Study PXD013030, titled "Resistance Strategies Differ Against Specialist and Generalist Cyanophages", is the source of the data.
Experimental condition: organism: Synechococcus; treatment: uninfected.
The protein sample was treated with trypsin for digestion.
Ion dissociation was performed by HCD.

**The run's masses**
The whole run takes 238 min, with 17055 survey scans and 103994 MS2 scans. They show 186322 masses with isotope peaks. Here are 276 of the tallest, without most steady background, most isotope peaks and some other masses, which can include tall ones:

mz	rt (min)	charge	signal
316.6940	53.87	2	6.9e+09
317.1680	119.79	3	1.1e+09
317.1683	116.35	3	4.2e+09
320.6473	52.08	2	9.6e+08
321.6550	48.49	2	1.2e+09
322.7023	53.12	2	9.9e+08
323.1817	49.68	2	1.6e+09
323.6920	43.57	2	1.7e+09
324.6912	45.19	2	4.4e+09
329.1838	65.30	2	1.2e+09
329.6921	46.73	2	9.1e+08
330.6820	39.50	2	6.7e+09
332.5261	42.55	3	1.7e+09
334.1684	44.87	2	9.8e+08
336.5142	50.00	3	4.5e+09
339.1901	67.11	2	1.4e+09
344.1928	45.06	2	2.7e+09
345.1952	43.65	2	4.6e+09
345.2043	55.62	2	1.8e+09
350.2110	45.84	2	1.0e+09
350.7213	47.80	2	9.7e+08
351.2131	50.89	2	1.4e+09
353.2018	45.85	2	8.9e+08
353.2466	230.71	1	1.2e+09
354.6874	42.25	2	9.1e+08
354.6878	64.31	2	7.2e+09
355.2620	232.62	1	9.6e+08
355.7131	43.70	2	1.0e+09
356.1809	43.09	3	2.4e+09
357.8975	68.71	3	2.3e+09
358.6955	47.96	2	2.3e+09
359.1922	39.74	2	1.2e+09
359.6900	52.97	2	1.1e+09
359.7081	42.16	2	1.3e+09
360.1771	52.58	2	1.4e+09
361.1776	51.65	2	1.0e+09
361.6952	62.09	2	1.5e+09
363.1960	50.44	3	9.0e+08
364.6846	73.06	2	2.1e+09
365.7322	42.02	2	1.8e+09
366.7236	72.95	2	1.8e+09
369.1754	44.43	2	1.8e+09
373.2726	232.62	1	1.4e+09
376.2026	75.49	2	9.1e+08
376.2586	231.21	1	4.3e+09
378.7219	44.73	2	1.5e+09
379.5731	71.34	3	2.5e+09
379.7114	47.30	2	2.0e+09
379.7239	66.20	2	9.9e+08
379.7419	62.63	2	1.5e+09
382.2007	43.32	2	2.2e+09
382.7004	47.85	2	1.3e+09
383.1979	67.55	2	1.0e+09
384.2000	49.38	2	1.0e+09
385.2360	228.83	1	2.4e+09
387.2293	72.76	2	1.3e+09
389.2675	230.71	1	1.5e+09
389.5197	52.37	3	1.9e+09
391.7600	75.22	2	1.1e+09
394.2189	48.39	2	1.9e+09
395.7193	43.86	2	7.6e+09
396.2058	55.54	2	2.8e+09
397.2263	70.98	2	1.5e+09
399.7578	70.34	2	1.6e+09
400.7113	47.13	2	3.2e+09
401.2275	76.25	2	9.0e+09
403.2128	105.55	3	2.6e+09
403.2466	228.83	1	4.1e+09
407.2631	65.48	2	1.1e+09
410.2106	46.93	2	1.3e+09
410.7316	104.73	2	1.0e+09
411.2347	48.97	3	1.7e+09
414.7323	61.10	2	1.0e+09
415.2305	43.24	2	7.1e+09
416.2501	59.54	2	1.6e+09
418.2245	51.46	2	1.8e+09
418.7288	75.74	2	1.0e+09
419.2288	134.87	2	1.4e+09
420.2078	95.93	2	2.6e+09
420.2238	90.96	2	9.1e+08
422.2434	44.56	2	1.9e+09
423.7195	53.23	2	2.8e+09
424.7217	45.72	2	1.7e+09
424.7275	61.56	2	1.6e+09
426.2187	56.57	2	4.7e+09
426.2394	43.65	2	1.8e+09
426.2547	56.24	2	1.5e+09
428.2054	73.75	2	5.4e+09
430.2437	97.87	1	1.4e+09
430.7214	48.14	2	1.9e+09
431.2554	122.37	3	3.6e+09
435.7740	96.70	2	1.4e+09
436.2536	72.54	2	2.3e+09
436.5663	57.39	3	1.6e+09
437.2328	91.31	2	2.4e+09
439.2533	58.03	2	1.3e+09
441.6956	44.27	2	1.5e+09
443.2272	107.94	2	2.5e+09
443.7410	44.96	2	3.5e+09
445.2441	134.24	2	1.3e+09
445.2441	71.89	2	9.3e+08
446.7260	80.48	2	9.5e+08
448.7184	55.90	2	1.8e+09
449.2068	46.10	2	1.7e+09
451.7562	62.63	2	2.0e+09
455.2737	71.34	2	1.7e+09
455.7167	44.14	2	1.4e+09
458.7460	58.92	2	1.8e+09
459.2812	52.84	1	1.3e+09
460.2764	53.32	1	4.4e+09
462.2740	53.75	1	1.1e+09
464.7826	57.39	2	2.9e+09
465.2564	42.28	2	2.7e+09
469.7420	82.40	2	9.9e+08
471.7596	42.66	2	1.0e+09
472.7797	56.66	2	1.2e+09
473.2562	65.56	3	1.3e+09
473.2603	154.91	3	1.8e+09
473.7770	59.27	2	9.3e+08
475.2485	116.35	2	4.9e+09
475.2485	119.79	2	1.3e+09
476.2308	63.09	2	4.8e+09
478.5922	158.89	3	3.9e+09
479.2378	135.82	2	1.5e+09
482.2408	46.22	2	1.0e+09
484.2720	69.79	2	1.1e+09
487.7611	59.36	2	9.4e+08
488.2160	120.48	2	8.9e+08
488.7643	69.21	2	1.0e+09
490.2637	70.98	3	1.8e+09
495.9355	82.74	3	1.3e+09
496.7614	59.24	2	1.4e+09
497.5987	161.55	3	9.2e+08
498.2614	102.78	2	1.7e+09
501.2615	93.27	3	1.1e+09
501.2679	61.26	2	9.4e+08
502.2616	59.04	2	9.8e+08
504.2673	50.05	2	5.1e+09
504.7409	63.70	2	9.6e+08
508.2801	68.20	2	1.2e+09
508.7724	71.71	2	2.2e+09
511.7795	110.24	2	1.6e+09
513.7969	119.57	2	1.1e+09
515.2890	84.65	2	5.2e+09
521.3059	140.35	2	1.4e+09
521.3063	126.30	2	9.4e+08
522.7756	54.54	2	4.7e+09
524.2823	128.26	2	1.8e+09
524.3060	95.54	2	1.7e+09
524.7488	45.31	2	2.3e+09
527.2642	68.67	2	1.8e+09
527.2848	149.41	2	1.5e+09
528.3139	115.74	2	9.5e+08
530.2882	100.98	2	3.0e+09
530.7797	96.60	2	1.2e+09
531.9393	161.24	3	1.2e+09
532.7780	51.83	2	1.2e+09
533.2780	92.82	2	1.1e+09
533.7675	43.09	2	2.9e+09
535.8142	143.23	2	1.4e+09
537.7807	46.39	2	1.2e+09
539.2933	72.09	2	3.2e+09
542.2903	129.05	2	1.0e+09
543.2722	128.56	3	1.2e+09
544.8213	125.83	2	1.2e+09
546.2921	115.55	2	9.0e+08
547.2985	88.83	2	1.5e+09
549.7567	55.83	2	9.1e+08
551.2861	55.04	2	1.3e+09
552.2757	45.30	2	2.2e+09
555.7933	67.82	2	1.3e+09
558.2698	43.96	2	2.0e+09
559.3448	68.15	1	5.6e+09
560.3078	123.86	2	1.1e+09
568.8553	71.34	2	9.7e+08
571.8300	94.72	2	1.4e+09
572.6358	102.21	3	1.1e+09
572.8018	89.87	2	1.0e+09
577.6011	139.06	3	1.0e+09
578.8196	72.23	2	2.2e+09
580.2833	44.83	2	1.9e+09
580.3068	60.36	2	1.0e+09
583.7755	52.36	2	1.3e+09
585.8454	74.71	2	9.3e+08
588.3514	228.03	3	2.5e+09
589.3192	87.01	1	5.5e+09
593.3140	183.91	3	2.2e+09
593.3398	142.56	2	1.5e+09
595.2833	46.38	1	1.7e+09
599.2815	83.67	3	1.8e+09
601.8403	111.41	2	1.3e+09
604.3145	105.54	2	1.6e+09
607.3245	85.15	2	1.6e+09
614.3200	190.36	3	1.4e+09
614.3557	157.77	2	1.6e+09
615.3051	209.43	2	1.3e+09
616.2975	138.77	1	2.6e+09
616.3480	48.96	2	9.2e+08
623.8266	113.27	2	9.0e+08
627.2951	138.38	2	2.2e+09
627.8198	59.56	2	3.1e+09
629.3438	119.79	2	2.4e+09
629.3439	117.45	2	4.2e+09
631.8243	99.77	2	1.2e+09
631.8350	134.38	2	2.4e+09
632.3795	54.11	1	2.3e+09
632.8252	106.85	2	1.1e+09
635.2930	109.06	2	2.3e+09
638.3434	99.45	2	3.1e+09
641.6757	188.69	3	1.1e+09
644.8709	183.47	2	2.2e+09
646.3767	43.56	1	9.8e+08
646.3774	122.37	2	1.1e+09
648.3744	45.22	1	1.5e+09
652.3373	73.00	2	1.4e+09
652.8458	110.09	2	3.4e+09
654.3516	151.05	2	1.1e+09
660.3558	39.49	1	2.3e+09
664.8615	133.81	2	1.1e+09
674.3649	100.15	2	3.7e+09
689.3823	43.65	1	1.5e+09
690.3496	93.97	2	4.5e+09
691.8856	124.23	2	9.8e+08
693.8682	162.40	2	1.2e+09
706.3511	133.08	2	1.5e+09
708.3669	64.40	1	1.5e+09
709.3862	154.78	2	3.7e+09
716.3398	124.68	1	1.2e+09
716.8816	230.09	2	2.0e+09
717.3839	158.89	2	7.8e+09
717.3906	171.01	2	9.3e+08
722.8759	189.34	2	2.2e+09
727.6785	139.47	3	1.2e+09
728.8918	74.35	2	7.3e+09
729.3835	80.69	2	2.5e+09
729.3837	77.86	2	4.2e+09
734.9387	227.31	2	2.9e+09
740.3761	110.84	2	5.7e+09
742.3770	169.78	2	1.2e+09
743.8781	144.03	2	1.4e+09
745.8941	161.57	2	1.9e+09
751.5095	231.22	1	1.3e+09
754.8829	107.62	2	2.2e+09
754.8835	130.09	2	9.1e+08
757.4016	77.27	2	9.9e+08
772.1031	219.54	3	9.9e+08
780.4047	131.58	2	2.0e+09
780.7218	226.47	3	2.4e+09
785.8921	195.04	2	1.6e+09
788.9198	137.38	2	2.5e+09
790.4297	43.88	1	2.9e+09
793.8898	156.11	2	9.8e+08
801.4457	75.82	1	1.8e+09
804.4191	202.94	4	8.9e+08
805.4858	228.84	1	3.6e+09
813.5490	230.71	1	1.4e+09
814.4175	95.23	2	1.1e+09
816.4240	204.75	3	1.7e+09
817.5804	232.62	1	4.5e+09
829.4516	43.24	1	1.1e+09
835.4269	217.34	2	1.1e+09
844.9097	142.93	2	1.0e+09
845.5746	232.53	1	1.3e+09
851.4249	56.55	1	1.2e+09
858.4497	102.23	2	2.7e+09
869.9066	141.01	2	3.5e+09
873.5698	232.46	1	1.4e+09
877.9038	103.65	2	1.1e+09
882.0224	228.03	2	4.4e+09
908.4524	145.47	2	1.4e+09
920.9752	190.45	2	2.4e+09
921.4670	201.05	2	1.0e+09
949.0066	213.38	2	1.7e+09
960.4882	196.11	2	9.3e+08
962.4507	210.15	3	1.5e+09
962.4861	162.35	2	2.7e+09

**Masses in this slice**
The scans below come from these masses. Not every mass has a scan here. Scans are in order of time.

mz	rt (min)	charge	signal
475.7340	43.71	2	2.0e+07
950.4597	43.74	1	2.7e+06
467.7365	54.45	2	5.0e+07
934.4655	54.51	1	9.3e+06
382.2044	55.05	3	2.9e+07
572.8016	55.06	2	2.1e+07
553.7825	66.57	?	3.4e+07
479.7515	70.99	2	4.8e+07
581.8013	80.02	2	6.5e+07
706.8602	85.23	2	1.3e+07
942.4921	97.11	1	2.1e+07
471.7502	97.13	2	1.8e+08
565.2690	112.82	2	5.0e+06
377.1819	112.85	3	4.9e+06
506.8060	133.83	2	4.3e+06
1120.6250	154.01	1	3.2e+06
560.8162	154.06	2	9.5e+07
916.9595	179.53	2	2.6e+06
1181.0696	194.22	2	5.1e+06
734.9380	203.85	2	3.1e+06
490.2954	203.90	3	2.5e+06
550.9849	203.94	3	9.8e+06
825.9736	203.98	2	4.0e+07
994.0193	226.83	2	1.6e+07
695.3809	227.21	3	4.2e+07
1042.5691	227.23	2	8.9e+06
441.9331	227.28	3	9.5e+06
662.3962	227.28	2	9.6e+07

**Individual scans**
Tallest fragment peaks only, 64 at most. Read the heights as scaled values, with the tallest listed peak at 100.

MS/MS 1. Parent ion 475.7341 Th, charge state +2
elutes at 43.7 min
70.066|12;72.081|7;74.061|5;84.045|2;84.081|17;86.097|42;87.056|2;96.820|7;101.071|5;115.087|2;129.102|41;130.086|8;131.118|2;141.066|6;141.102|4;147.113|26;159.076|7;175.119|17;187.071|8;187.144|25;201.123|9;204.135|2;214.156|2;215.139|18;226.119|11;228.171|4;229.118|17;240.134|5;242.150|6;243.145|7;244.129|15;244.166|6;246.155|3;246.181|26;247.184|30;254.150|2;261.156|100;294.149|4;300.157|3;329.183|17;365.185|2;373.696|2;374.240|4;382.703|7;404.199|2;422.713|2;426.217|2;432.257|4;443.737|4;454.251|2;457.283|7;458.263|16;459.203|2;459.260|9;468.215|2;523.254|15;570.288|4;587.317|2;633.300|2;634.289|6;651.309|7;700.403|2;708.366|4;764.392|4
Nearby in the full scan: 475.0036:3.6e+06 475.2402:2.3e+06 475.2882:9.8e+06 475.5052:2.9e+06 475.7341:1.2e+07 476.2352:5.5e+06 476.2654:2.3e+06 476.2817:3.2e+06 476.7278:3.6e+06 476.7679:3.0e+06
Ions assigned:
- 147.113: y1 +K
- 294.149: y2 +M[+15.9949]
- 523.254: y4 +TQ
- 651.309: y5 +Q
- 764.392: y6 +L
- 382.703: y6++
- 187.071: b2 +AD
- 300.157: b3 +L
- 129.102: y1-H2O
- 130.086: y1-NH3
- 404.199: y3-H2O
- 459.260: y4-CH4SO
- 587.317: y5-CH4SO
- 633.300: y5-H2O
- 634.289: y5-NH3
- 700.403: y6-CH4SO
- 373.696: y6-H2O++
- 159.076: a2
- 443.737: precursor-CH4SO++
- 74.061: T immonium
- 84.045: Q-NH3 immonium
- 84.081: K-NH3 immonium
- 86.097: L/I immonium
- 101.071: Q immonium
Match: ADLQTQM[+15.9949]K
How sure: 0.99

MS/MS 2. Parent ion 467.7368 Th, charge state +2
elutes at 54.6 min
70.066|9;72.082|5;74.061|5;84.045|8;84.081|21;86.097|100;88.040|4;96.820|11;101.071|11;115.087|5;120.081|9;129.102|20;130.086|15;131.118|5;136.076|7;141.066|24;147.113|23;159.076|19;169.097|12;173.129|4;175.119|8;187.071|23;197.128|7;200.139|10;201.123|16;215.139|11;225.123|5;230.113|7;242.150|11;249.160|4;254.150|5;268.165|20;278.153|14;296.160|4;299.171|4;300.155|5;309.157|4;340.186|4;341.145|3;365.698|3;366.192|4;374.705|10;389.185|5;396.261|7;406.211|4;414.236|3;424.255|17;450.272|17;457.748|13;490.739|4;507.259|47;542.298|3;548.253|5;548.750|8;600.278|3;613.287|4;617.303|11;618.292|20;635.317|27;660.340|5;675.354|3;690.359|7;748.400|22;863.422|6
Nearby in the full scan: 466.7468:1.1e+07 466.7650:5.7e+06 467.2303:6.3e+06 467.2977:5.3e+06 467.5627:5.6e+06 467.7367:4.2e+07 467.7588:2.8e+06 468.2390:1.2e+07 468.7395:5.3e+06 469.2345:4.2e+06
Against scan 1, the neutral mass is about 15.99 Da lighter. The peaks in common include scan 1's b2, b3 and y1. Moved by the same mass, divided by the ion's charge: that scan's y2 to 278.153, y4 to 507.259, y5 to 635.317, y6 to 748.400, y6++ to 374.705.
Ions assigned:
- 147.113: y1 +K
- 278.153: y2 +M
- 406.211: y3 +Q
- 507.259: y4 +T
- 635.317: y5 +Q
- 748.400: y6 +L
- 374.705: y6++
- 863.422: y7 +D
- 187.071: b2 +AD
- 300.155: b3 +L
- 129.102: y1-H2O
- 130.086: y1-NH3
- 389.185: y3-NH3
- 617.303: y5-H2O
- 618.292: y5-NH3
- 309.157: y5-H2O++
- 365.698: y6-H2O++
- 366.192: y6-NH3++
- 159.076: a2
- 230.113: int. QT
- 242.150: int. LQ
- 74.061: T immonium
- 84.045: Q-NH3 immonium
- 84.081: K-NH3 immonium
- 86.097: L/I immonium
- 88.040: D immonium
- 101.071: Q immonium
Match: ADLQTQMK
How sure: 0.99

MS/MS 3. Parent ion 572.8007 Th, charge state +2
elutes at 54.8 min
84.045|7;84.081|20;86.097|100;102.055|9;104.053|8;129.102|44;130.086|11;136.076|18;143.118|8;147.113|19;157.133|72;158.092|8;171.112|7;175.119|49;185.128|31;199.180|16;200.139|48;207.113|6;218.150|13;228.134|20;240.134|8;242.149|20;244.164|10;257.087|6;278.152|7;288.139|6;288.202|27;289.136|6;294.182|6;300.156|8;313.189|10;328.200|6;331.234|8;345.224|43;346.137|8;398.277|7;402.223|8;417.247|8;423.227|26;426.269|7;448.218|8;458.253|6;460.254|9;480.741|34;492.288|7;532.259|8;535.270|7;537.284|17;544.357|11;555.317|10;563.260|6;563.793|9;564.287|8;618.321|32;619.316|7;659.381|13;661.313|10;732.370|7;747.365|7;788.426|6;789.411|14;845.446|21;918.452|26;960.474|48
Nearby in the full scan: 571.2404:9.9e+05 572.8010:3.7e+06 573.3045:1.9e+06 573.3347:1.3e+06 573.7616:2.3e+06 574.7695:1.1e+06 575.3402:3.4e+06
Ions assigned:
- 175.119: y1 +R
- 544.357: y4 +IQK
- 659.381: y5 +D
- 788.426: y6 +E
- 845.446: y7 +G
- 423.227: y7++
- 960.474: y8 +D
- 480.741: y8++
- 537.284: y9++ +L
- 185.128: b2 +AL
- 300.156: b3 +D
- 158.092: y1-NH3
- 157.133: a2
- 563.793: precursor-H2O++
- 564.287: precursor-NH3++
- 242.149: int. IQ
- 84.045: E-H2O immonium
- 84.081: K-NH3 immonium
- 86.097: L/I immonium
- 102.055: E immonium
Match: ALDGEDIQKR
How sure: 0.99

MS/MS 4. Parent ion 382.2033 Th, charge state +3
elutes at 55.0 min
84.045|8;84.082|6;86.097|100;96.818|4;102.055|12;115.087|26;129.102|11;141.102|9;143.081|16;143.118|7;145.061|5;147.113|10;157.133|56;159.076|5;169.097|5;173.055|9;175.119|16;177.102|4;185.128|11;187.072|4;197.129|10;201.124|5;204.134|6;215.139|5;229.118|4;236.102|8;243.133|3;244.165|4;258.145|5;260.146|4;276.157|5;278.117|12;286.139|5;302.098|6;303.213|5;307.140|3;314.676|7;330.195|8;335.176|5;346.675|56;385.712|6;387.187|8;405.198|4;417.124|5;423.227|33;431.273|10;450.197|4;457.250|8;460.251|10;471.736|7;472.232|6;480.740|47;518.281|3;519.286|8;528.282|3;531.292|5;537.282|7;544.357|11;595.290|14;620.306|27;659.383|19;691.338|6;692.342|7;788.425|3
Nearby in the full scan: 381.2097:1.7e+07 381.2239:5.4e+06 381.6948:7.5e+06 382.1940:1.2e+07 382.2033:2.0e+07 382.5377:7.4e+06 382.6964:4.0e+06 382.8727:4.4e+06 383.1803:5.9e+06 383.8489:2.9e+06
The same neutral mass as scan 3, at another charge and at about the same time. Recurring here: scan 3's b2, y1, y4, y5, y6, y7++, y8++ and y9++.
Ions assigned:
- 175.119: y1 +R
- 303.213: y2 +K
- 431.273: y3 +Q
- 544.357: y4 +I
- 659.383: y5 +D
- 330.195: y5++
- 788.425: y6 +E
- 423.227: y7++ +G
- 480.740: y8++ +D
- 537.282: y9++ +L
- 185.128: b2 +AL
- 385.712: y6-H2O++
- 471.736: y8-H2O++
- 472.232: y8-NH3++
- 528.282: y9-H2O++
- 157.133: a2
- 145.061: int. DG-CO
- 159.076: int. GE-CO
- 173.055: int. DG
- 187.072: int. GE
- 201.124: int. LD-CO
- 229.118: int. LD
- 286.139: int. LDG
- 302.098: int. DGE
- 417.124: int. DGED
- 84.045: E-H2O immonium
- 84.082: K-NH3 immonium
- 86.097: L/I immonium
- 102.055: E immonium
Match: ALDGEDIQKR
How sure: 0.99

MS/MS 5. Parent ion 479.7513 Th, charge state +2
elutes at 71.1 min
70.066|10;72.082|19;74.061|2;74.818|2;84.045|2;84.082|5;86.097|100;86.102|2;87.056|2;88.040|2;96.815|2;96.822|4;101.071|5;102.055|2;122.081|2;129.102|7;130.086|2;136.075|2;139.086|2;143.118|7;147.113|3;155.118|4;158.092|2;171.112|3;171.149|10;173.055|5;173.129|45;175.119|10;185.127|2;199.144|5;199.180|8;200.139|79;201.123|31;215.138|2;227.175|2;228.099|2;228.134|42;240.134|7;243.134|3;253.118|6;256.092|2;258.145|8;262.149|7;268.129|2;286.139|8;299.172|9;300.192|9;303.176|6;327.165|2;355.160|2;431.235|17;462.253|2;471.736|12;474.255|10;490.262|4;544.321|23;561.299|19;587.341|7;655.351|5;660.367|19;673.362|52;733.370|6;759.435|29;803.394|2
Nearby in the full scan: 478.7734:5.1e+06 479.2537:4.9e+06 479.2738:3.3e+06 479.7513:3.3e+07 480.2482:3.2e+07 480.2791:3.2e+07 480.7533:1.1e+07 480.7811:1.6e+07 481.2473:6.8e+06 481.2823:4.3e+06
Ions assigned:
- 175.119: y1 +R
- 303.176: y2 +Q
- 431.235: y3 +Q
- 544.321: y4 +L
- 673.362: y5 +E
- 173.055: b2 +DG
- 286.139: b3 +I
- 158.092: y1-NH3
- 655.351: y5-H2O
- 268.129: b3-H2O
- 88.040: a1
- 258.145: a3
- 84.045: E-H2O immonium
- 86.097: L/I immonium
- 101.071: Q immonium
- 102.055: E immonium
Match: DGIELQQR
How sure: 0.99
Another precursor seems to contribute: TVVVAVESR (2+), giving b2 201.123, y2 262.149, b3 300.192, y4 490.262, y5 561.299, y6 660.367, y7 759.435

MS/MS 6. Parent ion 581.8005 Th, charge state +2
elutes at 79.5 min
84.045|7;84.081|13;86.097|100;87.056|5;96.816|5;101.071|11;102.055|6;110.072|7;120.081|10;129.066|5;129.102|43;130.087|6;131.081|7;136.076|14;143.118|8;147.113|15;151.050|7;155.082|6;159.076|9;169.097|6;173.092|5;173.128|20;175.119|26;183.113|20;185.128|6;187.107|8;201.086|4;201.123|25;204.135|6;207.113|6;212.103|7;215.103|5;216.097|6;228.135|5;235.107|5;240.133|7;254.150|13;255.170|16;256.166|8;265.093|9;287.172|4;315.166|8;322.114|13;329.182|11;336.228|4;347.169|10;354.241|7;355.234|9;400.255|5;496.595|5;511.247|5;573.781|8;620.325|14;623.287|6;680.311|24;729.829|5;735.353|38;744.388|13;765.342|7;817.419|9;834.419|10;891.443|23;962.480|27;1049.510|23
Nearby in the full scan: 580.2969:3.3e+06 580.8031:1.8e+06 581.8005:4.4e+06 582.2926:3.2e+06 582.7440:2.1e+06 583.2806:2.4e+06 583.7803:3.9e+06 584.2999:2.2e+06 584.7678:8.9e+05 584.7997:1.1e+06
Ions assigned:
- 147.113: y1 +K
- 620.325: y6
- 735.353: y7 +D
- 834.419: y8 +V
- 891.443: y9 +G
- 962.480: y10 +A
- 1049.510: y11 +S
- 201.123: b2 +IS
- 329.182: b4 +AG
- 129.102: y1-H2O
- 130.087: y1-NH3
- 183.113: b2-H2O
- 254.150: b3-H2O
- 173.128: a2
- 101.071: int. AG-CO
- 129.066: int. AG
- 131.081: int. SA-CO
- 159.076: int. SA
- 185.128: int. LA
- 187.107: int. VD-CO
- 215.103: int. VD
- 216.097: int. SAG
- 228.135: int. AGV
- 315.166: int. SAGV
- 84.081: K-NH3 immonium
- 86.097: L/I immonium
Match: ISAGVDSSDLAK
How sure: 0.99

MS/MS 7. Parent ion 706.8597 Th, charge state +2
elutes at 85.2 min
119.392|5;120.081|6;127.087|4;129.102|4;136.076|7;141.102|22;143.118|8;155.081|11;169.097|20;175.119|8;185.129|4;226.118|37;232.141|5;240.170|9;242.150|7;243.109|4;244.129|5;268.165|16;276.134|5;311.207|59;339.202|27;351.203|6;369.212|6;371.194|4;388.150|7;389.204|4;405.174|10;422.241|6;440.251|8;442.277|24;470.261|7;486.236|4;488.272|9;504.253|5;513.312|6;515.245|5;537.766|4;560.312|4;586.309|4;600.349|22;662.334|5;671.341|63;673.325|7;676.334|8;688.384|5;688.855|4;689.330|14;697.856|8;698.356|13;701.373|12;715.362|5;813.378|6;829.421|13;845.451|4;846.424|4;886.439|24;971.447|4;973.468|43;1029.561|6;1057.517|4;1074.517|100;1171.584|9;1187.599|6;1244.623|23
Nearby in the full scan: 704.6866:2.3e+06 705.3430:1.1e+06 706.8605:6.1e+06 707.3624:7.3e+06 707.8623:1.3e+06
Ions assigned: nothing assigned
Match: no peptide assigned

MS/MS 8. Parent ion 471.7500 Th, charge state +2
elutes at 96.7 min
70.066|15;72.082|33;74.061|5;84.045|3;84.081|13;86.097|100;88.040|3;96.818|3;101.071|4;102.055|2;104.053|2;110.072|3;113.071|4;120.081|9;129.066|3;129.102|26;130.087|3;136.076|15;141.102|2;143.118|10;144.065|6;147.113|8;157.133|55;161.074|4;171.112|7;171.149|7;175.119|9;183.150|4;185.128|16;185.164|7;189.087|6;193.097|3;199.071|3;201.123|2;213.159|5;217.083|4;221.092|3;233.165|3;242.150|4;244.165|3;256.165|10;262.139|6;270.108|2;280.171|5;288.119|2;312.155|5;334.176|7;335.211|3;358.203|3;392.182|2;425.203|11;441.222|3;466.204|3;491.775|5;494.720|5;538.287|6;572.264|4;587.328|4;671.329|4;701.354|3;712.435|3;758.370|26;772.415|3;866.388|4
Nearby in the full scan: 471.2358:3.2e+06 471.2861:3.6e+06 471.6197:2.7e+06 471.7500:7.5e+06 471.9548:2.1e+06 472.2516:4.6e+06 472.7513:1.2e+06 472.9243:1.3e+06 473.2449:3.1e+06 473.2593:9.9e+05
Ions assigned:
- 147.113: y1 +K
- 262.139: y2 +D
- 425.203: y3 +Y
- 538.287: y4 +I
- 701.354: y5 +Y
- 758.370: y6 +G
- 185.128: b2 +AL
- 242.150: b3 +G
- 129.102: y1-H2O
- 130.087: y1-NH3
- 157.133: a2
- 143.118: int. LG-CO
- 171.112: int. LG
- 193.097: int. GY-CO
- 221.092: int. GY
- 334.176: int. LGY
- 392.182: int. IYD
- 84.081: K-NH3 immonium
- 86.097: L/I immonium
- 88.040: D immonium
- 136.076: Y immonium
Match: ALGYIYDK
How sure: 0.99

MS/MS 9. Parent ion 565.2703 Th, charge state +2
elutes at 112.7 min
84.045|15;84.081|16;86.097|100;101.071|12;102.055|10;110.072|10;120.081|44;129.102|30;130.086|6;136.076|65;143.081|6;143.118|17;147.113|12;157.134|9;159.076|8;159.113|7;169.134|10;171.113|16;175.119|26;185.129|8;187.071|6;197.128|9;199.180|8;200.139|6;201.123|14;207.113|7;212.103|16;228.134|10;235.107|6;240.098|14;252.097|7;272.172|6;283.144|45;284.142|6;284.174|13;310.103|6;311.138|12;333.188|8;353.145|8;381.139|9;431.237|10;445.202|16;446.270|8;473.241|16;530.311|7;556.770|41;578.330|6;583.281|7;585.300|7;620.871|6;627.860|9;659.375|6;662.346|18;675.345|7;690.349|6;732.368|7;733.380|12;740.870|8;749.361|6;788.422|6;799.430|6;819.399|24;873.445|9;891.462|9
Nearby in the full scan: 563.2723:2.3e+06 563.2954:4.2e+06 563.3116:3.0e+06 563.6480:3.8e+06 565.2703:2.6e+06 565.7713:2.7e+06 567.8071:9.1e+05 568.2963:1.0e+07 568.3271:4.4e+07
Ions assigned:
- 147.113: y1 +K
- 284.174: y2 +H
- 585.300: y5 +SVD
- 732.368: y6 +F
- 819.399: y7 +S
- 311.138: b2 +YF
- 129.102: y1-H2O
- 130.086: y1-NH3
- 283.144: a2
- 84.081: K-NH3 immonium
- 110.072: H immonium
- 120.081: F immonium
- 136.076: Y immonium
Match: YFSFSVDHK
How sure: 0.99

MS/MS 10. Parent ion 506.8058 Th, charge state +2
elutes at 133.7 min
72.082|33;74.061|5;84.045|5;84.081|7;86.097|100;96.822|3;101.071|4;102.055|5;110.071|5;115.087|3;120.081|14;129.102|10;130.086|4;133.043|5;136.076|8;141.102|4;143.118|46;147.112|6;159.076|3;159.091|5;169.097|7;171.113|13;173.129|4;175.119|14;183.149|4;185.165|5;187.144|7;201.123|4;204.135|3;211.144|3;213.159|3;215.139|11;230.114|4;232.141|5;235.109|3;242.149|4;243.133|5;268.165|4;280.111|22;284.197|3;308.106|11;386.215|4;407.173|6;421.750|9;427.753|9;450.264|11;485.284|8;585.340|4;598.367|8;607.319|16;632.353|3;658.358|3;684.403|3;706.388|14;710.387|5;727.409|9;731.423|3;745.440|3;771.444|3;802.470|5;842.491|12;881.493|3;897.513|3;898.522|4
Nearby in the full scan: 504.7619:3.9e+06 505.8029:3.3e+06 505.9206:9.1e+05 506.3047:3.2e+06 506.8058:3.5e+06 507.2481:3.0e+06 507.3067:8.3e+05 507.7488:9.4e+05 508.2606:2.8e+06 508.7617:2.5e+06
Ions assigned:
- 147.112: y1 +K
- 745.440: y7
- 842.491: y8 +P
- 421.750: y8++
- 171.113: b1 +[+57.0215]-L
- 268.165: b2 +P
- 129.102: y1-H2O
- 130.086: y1-NH3
- 143.118: a1
- 141.102: int. PA-CO
- 169.097: int. PA
- 173.129: int. LS-CO
- 185.165: int. VI-CO
- 201.123: int. LS
- 213.159: int. VI
- 284.197: int. AVI
- 72.082: V immonium
- 84.081: K-NH3 immonium
- 86.097: L/I immonium
Match: [+57.0215]-LPAVIDLSK
How sure: 0.65

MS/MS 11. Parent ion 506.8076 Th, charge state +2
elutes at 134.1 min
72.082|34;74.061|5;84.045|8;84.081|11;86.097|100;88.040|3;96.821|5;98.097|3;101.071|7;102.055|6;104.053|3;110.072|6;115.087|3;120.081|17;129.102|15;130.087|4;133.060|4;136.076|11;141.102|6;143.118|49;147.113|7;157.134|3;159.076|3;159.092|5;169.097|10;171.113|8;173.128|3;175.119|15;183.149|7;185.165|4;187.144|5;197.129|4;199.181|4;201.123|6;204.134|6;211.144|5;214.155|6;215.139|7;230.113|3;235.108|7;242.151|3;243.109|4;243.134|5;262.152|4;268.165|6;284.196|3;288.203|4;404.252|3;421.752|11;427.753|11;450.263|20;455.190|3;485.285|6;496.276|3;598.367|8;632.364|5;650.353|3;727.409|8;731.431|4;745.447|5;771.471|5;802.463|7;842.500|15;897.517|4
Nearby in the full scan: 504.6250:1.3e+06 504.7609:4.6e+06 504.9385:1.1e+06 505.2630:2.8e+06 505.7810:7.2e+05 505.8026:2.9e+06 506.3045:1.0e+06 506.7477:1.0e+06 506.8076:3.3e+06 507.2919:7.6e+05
Ions assigned: nothing assigned
Match: unknown

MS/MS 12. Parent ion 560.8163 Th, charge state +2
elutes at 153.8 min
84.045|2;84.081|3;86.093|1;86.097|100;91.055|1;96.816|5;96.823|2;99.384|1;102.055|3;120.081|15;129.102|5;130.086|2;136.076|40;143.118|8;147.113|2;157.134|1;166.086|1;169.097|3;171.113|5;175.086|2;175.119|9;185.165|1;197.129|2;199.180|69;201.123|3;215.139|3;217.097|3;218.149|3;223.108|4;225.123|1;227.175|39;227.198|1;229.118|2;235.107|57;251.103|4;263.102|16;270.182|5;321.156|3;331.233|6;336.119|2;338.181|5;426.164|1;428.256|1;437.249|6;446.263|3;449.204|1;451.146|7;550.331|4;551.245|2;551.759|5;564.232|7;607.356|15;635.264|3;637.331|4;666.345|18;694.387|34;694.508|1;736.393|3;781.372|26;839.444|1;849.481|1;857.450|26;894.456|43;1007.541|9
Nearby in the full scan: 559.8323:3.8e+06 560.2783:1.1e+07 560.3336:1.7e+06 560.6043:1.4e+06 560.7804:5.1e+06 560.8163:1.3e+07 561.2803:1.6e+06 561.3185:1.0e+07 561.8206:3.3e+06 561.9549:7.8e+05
Ions assigned:
- 147.113: y1 +K
- 218.149: y2 +A
- 331.233: y3 +I
- 446.263: y4 +D
- 666.345: y6 +GY
- 781.372: y7 +D
- 894.456: y8 +I
- 1007.541: y9 +L
- 227.175: b2 +IL
- 129.102: y1-H2O
- 130.086: y1-NH3
- 201.123: y2-NH3
- 199.180: a2
- 229.118: int. ID
- 336.119: int. DGY
- 449.204: int. IDGY
- 451.146: int. DGYD
- 84.081: K-NH3 immonium
- 86.097: L/I immonium
- 136.076: Y immonium
Match: ILIDGYDIAK
How sure: 0.99
Another precursor seems to contribute: GLVLVFTGQGK (2+), giving b2 171.113, b3 270.182, y6 637.331, y7 736.393, y8 849.481

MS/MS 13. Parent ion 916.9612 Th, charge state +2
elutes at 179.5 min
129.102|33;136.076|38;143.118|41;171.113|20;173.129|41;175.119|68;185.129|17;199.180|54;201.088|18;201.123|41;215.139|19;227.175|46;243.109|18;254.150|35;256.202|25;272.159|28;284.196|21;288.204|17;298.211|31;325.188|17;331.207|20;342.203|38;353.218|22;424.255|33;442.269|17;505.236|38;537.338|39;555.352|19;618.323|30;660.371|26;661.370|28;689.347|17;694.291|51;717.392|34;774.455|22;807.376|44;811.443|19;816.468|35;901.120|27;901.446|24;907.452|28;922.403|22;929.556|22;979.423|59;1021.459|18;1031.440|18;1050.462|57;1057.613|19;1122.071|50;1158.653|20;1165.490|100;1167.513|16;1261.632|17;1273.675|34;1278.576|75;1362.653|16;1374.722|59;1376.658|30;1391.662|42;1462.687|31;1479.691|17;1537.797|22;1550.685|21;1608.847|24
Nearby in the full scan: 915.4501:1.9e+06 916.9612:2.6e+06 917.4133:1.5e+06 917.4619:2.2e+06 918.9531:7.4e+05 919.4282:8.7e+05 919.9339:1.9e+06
Ions assigned:
- 175.119: y1 +R
- 694.291: y7
- 807.376: y8 +I
- 922.403: y9 +D
- 979.423: y10 +G
- 1050.462: y11 +A
- 1165.490: y12 +D
- 1278.576: y13 +L
- 1391.662: y14 +L
- 1462.687: y15 +A
- 171.113: b2 +GL
- 272.159: b3 +T
- 442.269: b5 +VA
- 555.352: b6 +L
- 254.150: b3-H2O
- 353.218: b4-H2O
- 424.255: b5-H2O
- 537.338: b6-H2O
- 143.118: a2
- 284.196: int. VAL
- 298.211: int. ALL
- 342.203: int. LLD
Match: GLTVALLDAGDIGGGTSC[+57.0215]R
How sure: 0.99

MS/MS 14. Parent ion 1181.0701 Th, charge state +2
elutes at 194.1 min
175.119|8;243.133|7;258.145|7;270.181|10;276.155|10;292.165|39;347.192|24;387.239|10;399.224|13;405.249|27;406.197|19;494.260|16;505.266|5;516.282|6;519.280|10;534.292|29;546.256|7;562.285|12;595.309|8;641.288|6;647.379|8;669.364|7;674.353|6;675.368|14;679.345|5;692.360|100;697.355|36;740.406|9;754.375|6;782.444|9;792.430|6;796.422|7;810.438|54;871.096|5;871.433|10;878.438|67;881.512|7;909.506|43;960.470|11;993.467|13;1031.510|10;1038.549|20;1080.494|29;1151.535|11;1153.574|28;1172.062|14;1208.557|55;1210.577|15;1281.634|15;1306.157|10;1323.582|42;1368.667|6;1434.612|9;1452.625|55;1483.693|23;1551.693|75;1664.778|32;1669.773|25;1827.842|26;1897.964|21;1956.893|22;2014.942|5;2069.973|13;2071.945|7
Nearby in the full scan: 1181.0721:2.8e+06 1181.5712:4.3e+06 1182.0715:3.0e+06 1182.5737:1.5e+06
Ions assigned:
- 276.155: y2 +EK
- 347.192: y3 +A
- 494.260: y4 +F
- 595.309: y5 +T
- 692.360: y6 +P
- 878.438: y7 +W
- 993.467: y8 +D
- 1080.494: y9 +S
- 1151.535: y10 +A
- 1208.557: y11 +G
- 1323.582: y12 +D
- 1452.625: y13 +E
- 1551.693: y14 +V
- 1664.778: y15 +I
- 1827.842: y16 +Y
- 1956.893: y17 +E
- 2069.973: y18 +I
- 292.165: b2 +YK
- 405.249: b3 +I
- 534.292: b4 +E
- 697.355: b5 +Y
- 810.438: b6 +I
- 909.506: b7 +V
- 1038.549: b8 +E
- 1153.574: b9 +D
- 1281.634: b11 +GA
- 1368.667: b12 +S
- 1483.693: b13 +D
- 1669.773: b14 +W
- 2014.942: b17 +PTF
- 258.145: y2-H2O
- 674.353: y6-H2O
- 1434.612: y13-H2O
- 387.239: b3-H2O
- 516.282: b4-H2O
- 679.345: b5-H2O
- 792.430: b6-H2O
- 669.364: a5
- 782.444: a6
- 881.512: a7
- 1172.062: precursor-H2O++
- 243.133: int. IE
- 406.197: int. IEY
- 505.266: int. EYIV
- 519.280: int. IEYI
- 546.256: int. PTFAE
Match: YKIEYIVEDGASDWPTFAEK
How sure: 0.99

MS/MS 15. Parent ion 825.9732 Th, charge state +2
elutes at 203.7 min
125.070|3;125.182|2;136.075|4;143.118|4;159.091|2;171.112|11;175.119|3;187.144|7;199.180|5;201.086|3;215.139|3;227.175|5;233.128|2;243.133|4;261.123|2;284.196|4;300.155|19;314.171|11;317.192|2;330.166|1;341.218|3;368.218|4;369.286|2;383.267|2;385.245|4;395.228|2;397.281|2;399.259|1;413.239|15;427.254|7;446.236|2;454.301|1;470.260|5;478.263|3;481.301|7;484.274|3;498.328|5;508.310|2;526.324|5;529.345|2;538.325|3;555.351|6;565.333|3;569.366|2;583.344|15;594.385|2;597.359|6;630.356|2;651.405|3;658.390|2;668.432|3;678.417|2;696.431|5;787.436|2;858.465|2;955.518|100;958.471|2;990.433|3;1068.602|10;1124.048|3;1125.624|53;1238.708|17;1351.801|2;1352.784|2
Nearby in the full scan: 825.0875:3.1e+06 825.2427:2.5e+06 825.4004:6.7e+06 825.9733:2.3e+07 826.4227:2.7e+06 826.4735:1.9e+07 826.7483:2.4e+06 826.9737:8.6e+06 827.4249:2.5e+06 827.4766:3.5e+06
Ions assigned:
- 175.119: y1 +R
- 317.192: y3 +AA
- 529.345: y5 +LV
- 658.390: y6 +E
- 787.436: y7 +E
- 858.465: y8 +A
- 955.518: y9 +P
- 478.263: y9++
- 1068.602: y10 +L
- 1125.624: y11 +G
- 1238.708: y12 +L
- 1351.801: y13 +L
- 171.112: b2 +VA
- 300.155: b3 +E
- 413.239: b4 +L
- 526.324: b5 +L
- 583.344: b6 +G
- 696.431: b7 +L
- 395.228: b4-H2O
- 508.310: b5-H2O
- 565.333: b6-H2O
- 678.417: b7-H2O
- 143.118: a2
- 385.245: a4
- 498.328: a5
- 555.351: a6
- 668.432: a7
- 199.180: int. LL-CO
- 201.086: int. AE
- 215.139: int. EL-CO
- 227.175: int. LL
- 243.133: int. EL
- 284.196: int. LLG
- 314.171: int. AEL
- 397.281: int. LLGL
- 427.254: int. AELL
Match: VAELLGLPAEELVAAR
How sure: 0.99

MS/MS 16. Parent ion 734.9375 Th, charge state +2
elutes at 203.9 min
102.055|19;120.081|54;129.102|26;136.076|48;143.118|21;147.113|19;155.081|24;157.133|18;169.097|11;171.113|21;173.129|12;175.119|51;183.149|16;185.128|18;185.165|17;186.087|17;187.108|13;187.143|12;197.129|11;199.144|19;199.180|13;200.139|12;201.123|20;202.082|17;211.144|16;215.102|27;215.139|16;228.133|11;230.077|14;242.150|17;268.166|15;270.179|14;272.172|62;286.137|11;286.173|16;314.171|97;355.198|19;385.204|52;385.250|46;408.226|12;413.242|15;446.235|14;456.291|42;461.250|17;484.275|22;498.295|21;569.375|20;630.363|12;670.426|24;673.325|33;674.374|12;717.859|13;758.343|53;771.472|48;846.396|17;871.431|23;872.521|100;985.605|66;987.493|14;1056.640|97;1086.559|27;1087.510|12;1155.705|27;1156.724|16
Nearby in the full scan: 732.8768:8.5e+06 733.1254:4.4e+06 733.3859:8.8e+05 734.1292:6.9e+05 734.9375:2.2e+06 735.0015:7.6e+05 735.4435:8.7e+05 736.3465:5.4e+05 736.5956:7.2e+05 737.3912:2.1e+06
Ions assigned:
- 175.119: y1 +R
- 272.172: y2 +P
- 385.250: y3 +L
- 456.291: y4 +A
- 569.375: y5 +L
- 670.426: y6 +T
- 771.472: y7 +T
- 872.521: y8 +T
- 985.605: y9 +L
- 1056.640: y10 +A
- 1155.705: y11 +V
- 215.102: b2 +VD
- 314.171: b3 +V
- 413.242: b4 +V
- 484.275: b5 +A
- 187.108: a2
- 286.173: a3
- 143.118: int. VA-CO
- 157.133: int. AL-CO
- 171.113: int. VA
- 183.149: int. LP-CO
- 185.128: int. AL
- 187.143: int. LT-CO
- 197.129: int. LT-H2O
- 199.144: int. VV
- 211.144: int. LP
- 215.139: int. LT
- 270.179: int. VVA
Match: VDVVALTTTLALPR
How sure: 0.99

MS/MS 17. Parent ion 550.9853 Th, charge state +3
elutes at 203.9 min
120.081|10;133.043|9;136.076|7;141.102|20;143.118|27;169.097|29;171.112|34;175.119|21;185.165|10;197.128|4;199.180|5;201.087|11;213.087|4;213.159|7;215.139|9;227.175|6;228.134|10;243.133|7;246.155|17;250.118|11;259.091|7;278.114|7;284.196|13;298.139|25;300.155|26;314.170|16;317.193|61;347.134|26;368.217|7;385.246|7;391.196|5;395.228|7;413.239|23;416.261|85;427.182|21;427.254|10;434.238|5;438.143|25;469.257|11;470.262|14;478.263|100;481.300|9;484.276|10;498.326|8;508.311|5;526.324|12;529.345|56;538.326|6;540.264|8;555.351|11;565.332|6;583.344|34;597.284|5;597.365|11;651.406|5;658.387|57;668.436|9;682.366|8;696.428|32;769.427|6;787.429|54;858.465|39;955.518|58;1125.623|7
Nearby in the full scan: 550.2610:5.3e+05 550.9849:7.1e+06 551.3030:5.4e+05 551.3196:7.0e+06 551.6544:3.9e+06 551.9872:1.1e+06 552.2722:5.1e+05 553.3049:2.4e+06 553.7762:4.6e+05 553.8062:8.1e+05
Same neutral mass as scan 15, in a different charge state and at about the same time. Recurring here: scan 15's y3, y5, y6, y7, y8, y9, y9++ and y11.
Ions assigned:
- 175.119: y1 +R
- 246.155: y2 +A
- 317.193: y3 +A
- 416.261: y4 +V
- 529.345: y5 +L
- 658.387: y6 +E
- 787.429: y7 +E
- 858.465: y8 +A
- 955.518: y9 +P
- 478.263: y9++
- 1125.623: y11 +GL
- 171.112: b2 +VA
- 300.155: b3 +E
- 413.239: b4 +L
- 526.324: b5 +L
- 583.344: b6 +G
- 696.428: b7 +L
- 469.257: y9-H2O++
- 395.228: b4-H2O
- 508.311: b5-H2O
- 565.332: b6-H2O
- 143.118: a2
- 385.246: a4
- 498.326: a5
- 555.351: a6
- 668.436: a7
- 141.102: int. PA-CO
- 169.097: int. PA
- 185.165: int. LV-CO
- 199.180: int. LL-CO
- 201.087: int. AE
- 213.159: int. LV
- 215.139: int. EL-CO
- 227.175: int. LL
- 243.133: int. EL
- 259.091: int. EE
- 284.196: int. LLG
- 298.139: int. PAE
- 314.170: int. AEL
- 427.182: int. PAEE
- 427.254: int. AELL
- 540.264: int. PAEEL
Match: VAELLGLPAEELVAAR
How sure: 0.99

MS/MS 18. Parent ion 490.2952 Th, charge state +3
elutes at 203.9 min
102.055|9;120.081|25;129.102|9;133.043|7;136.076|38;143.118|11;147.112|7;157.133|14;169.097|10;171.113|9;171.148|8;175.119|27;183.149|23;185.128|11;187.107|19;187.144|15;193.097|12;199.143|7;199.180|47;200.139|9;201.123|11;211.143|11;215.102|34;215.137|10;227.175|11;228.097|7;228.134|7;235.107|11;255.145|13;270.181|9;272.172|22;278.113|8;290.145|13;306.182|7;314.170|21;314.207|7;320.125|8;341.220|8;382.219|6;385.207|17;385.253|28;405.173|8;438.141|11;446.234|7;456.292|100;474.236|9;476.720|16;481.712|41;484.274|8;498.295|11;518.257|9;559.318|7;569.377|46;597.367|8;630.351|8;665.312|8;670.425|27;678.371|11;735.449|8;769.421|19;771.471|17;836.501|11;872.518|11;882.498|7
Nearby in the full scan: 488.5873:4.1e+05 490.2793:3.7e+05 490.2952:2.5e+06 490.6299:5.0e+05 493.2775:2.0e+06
Same neutral mass as scan 16, at another charge and at about the same time. Shared peaks include that scan's y1, y2, y3, y4, y5, y6, y7 and y8.
Ions assigned:
- 175.119: y1 +R
- 272.172: y2 +P
- 385.253: y3 +L
- 456.292: y4 +A
- 569.377: y5 +L
- 670.425: y6 +T
- 771.471: y7 +T
- 872.518: y8 +T
- 215.102: b2 +VD
- 314.170: b3 +V
- 484.274: b5 +VA
- 597.367: b6 +L
- 255.145: y2-NH3
- 882.498: b9-H2O
- 187.107: a2
- 270.181: int. VVA
- 385.207: int. DVVA
Match: VDVVALTTTLALPR
How sure: 0.99

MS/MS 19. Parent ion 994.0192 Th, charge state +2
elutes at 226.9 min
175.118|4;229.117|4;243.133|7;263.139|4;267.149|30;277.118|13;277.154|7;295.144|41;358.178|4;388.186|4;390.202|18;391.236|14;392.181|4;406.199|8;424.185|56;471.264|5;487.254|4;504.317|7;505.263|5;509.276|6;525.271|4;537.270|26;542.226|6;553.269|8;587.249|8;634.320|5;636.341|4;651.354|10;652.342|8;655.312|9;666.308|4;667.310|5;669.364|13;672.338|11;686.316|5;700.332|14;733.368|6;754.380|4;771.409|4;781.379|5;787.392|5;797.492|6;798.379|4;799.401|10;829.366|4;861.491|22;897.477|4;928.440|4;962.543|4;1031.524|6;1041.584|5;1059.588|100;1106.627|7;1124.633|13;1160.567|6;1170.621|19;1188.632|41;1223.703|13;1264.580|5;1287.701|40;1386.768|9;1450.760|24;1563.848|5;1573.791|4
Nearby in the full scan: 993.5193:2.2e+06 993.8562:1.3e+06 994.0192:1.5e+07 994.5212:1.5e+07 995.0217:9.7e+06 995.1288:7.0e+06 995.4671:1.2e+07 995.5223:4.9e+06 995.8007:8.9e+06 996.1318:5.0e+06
Ions assigned:
- 391.236: y3 +PFK
- 504.317: y4 +L
- 651.354: y5 +M[+15.9949]
- 861.491: y7 +PI
- 962.543: y8 +T
- 1059.588: y9 +P
- 1188.632: y10 +E
- 1287.701: y11 +V
- 1450.760: y12 +Y
- 1563.848: y13 +L
- 295.144: b2 +FF
- 424.185: b3 +E
- 537.270: b4 +L
- 700.332: b5 +Y
- 799.401: b6 +V
- 928.440: b7 +E
- 277.154: y2-NH3
- 634.320: y5-NH3
- 797.492: y7-CH4SO
- 1041.584: y9-H2O
- 1124.633: y10-CH4SO
- 1170.621: y10-H2O
- 1223.703: y11-CH4SO
- 1386.768: y12-CH4SO
- 267.149: a2
- 509.276: a4
- 672.338: a5
- 771.409: a6
- 229.117: int. VE
- 243.133: int. EL
- 263.139: int. YV
- 277.118: int. FE
- 358.178: int. PIM[+15.9949]
- 388.186: int. ELY-H2O
- 390.202: int. FEL
- 392.181: int. YVE
- 406.199: int. ELY
- 471.264: int. PIM[+15.9949]L
- 505.263: int. ELYV
- 553.269: int. FELY
- 669.364: int. PTPIM[+15.9949]L
Match: FFELYVEPTPIM[+15.9949]LPFK
How sure: 0.99

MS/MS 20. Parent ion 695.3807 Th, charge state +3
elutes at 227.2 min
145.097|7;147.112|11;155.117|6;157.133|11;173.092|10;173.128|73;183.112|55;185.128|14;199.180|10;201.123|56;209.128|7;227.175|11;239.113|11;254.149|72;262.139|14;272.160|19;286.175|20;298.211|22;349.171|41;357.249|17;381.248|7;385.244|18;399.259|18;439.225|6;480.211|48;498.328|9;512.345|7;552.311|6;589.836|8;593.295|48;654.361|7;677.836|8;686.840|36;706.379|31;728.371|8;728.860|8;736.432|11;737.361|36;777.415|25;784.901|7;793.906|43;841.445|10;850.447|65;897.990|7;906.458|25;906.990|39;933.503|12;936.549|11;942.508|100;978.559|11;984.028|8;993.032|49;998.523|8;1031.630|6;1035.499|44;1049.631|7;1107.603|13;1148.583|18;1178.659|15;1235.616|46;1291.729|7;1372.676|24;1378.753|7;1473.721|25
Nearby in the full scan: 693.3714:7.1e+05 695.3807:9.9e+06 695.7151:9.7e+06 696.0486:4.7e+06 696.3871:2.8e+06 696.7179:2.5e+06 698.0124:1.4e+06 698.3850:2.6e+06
Ions assigned:
- 147.112: y1 +K
- 262.139: y2 +D
- 349.171: y3 +S
- 480.211: y4 +M
- 593.295: y5 +L
- 706.379: y6 +L
- 777.415: y7 +A
- 906.458: y8 +E
- 1035.499: y9 +E
- 1148.583: y10 +I
- 1235.616: y11 +S
- 1372.676: y12 +H
- 686.840: y12++
- 1473.721: y13 +T
- 737.361: y13++
- 793.906: y14++ +I
- 850.447: y15++ +L
- 906.990: y16++ +L
- 942.508: y17++ +A
- 993.032: y18++ +T
- 201.123: b2 +VT
- 272.160: b3 +A
- 385.244: b4 +L
- 498.328: b5 +L
- 936.549: b9
- 1049.631: b10 +I
- 589.836: b11++ +E
- 654.361: b12++ +E
- 1378.753: b13 +A
- 677.836: y12-H2O++
- 784.901: y14-H2O++
- 841.445: y15-H2O++
- 897.990: y16-H2O++
- 933.503: y17-H2O++
- 984.028: y18-H2O++
- 183.112: b2-H2O
- 254.149: b3-H2O
- 1031.630: b10-H2O
- 173.128: a2
- 357.249: a4
- 145.097: int. TA-CO
- 157.133: int. AL-CO
- 173.092: int. TA
- 185.128: int. AL
- 199.180: int. LL-CO
- 227.175: int. LL
- 239.113: int. TH
- 286.175: int. TAL
- 298.211: int. ALL
- 399.259: int. TALL
Match: VTALLITHSIEEALLMSDK
How sure: 0.99

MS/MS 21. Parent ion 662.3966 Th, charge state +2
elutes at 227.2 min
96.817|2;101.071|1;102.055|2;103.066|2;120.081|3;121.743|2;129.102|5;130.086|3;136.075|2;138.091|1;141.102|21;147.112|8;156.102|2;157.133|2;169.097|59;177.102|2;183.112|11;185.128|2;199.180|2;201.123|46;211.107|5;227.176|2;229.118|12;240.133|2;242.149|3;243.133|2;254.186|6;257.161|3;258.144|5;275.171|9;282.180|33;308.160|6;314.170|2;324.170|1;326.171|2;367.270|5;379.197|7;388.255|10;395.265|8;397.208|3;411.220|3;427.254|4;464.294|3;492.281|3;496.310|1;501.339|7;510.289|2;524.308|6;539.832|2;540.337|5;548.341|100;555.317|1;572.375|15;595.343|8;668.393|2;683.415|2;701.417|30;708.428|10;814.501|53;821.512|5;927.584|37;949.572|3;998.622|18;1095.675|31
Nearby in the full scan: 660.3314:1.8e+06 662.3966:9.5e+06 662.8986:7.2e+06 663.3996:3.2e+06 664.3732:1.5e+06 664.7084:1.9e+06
Ions assigned:
- 147.112: y1 +K
- 275.171: y2 +Q
- 388.255: y3 +L
- 501.339: y4 +L
- 572.375: y5 +A
- 701.417: y6 +E
- 814.501: y7 +L
- 927.584: y8 +I
- 464.294: y8++
- 998.622: y9 +A
- 1095.675: y10 +P
- 548.341: y10++
- 229.118: b2 +EV
- 326.171: b3 +P
- 397.208: b4 +A
- 510.289: b5 +I
- 129.102: y1-H2O
- 130.086: y1-NH3
- 257.161: y2-H2O
- 258.144: y2-NH3
- 539.832: y10-NH3++
- 211.107: b2-H2O
- 308.160: b3-H2O
- 379.197: b4-H2O
- 492.281: b5-H2O
- 102.055: a1
- 201.123: a2
- 141.102: int. PA-CO
- 157.133: int. AI-CO
- 169.097: int. PA
- 185.128: int. AI
- 199.180: int. IL-CO
- 227.176: int. IL
- 242.149: int. LQ
- 243.133: int. LE
- 282.180: int. PAI
- 314.170: int. LEA
- 395.265: int. PAIL
- 427.254: int. AILE
- 524.308: int. PAILE
- 595.343: int. PAILEA
- 101.071: Q immonium
Match: EVPAILEALLQK
How sure: 0.99

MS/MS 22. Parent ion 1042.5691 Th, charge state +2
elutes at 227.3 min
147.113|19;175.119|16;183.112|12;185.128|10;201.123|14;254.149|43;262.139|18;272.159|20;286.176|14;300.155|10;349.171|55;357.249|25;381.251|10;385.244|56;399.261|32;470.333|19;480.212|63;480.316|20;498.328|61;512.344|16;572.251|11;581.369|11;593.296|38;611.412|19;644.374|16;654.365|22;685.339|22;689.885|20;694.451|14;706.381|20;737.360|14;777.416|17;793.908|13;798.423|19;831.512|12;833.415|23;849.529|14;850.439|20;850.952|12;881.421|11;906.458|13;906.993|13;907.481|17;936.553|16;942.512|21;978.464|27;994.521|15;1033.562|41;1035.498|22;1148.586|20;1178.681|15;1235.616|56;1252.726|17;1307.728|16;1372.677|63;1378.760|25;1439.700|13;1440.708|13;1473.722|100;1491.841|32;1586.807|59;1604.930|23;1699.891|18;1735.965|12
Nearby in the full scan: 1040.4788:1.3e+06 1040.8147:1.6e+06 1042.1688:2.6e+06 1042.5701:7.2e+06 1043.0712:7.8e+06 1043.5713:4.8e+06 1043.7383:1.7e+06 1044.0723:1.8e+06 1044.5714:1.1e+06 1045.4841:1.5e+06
The same neutral mass as scan 20, in a different charge state and at about the same time. Recurring here: that scan's y10, y11, y12, y13, y13++, y14++, y16++ and y17++.
Ions assigned:
- 147.113: y1 +K
- 262.139: y2 +D
- 349.171: y3 +S
- 480.212: y4 +M
- 593.296: y5 +L
- 706.381: y6 +L
- 777.416: y7 +A
- 906.458: y8 +E
- 1035.498: y9 +E
- 1148.586: y10 +I
- 1235.616: y11 +S
- 1372.677: y12 +H
- 1473.722: y13 +T
- 737.360: y13++
- 1586.807: y14 +I
- 793.908: y14++
- 1699.891: y15 +L
- 906.993: y16++ +L
- 942.512: y17++ +A
- 201.123: b2 +VT
- 272.159: b3 +A
- 385.244: b4 +L
- 498.328: b5 +L
- 611.412: b6 +I
- 936.553: b9 +THS
- 1178.681: b11 +IE
- 1307.728: b12 +E
- 654.365: b12++
- 1378.760: b13 +A
- 689.885: b13++
- 1491.841: b14 +L
- 1604.930: b15 +L
- 1735.965: b16 +M
- 183.112: b2-H2O
- 254.149: b3-H2O
- 480.316: b5-H2O
- 694.451: b7-H2O
- 831.512: b8-H2O
- 357.249: a4
- 470.333: a5
- 1033.562: precursor-H2O++
- 185.128: int. AL
- 286.176: int. TAL
- 399.261: int. TALL
Match: VTALLITHSIEEALLMSDK
How sure: 0.99

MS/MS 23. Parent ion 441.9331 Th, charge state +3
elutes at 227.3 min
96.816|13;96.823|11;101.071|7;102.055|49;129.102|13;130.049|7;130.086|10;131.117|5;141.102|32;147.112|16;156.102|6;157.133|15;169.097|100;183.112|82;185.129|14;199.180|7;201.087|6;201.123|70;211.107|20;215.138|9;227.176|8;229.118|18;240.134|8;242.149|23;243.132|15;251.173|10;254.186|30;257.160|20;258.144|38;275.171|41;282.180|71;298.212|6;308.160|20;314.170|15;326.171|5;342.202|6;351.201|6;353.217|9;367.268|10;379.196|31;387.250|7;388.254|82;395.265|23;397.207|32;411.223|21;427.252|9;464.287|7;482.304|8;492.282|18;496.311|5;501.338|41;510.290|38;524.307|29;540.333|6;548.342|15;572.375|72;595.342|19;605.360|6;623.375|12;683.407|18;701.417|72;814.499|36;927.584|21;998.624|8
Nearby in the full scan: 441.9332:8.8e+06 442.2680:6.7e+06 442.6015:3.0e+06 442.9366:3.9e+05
Same neutral mass as scan 21, at another charge and at about the same time. Recurring here: that scan's y3, y4, y5, y6, y7, y8, y9 and y10++.
Ions assigned:
- 147.112: y1 +K
- 275.171: y2 +Q
- 388.254: y3 +L
- 501.338: y4 +L
- 251.173: y4++
- 572.375: y5 +A
- 701.417: y6 +E
- 814.499: y7 +L
- 927.584: y8 +I
- 998.624: y9 +A
- 548.342: y10++ +P
- 229.118: b2 +EV
- 326.171: b3 +P
- 397.207: b4 +A
- 510.290: b5 +I
- 623.375: b6 +L
- 129.102: y1-H2O
- 130.086: y1-NH3
- 257.160: y2-H2O
- 258.144: y2-NH3
- 683.407: y6-H2O
- 211.107: b2-H2O
- 308.160: b3-H2O
- 379.196: b4-H2O
- 492.282: b5-H2O
- 605.360: b6-H2O
- 102.055: a1
- 201.123: a2
- 141.102: int. PA-CO
- 157.133: int. AI-CO
- 169.097: int. PA
- 185.129: int. AI
- 199.180: int. IL-CO
- 201.087: int. EA
- 215.138: int. LE-CO
- 227.176: int. IL
- 242.149: int. LQ
- 243.132: int. LE
- 282.180: int. PAI
- 298.212: int. AIL
- 314.170: int. LEA
- 395.265: int. PAIL
- 427.252: int. AILE
- 524.307: int. PAILE
- 595.342: int. PAILEA
- 101.071: Q immonium
Match: EVPAILEALLQK
How sure: 0.99

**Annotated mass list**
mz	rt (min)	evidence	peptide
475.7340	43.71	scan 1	ADLQTQM[+15.9949]K
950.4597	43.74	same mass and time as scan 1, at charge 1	ADLQTQM[+15.9949]K
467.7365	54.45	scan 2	ADLQTQMK
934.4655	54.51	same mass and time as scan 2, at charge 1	ADLQTQMK
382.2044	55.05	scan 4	ALDGEDIQKR
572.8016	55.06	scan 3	ALDGEDIQKR
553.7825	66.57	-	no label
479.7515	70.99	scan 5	DGIELQQR
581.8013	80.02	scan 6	ISAGVDSSDLAK
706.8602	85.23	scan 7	no label
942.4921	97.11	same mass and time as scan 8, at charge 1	ALGYIYDK
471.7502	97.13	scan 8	ALGYIYDK
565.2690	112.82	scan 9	YFSFSVDHK
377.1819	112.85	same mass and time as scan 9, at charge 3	YFSFSVDHK
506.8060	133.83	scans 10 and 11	[+57.0215]-LPAVIDLSK (uncertain)
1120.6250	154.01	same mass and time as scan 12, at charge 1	ILIDGYDIAK
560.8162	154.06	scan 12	ILIDGYDIAK
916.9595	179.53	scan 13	GLTVALLDAGDIGGGTSC[+57.0215]R
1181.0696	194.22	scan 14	YKIEYIVEDGASDWPTFAEK
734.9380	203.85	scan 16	VDVVALTTTLALPR
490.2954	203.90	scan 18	VDVVALTTTLALPR
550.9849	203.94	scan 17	VAELLGLPAEELVAAR
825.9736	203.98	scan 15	VAELLGLPAEELVAAR
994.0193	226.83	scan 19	FFELYVEPTPIM[+15.9949]LPFK
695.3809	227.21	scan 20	VTALLITHSIEEALLMSDK
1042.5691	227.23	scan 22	VTALLITHSIEEALLMSDK
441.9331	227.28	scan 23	EVPAILEALLQK
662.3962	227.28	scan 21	EVPAILEALLQK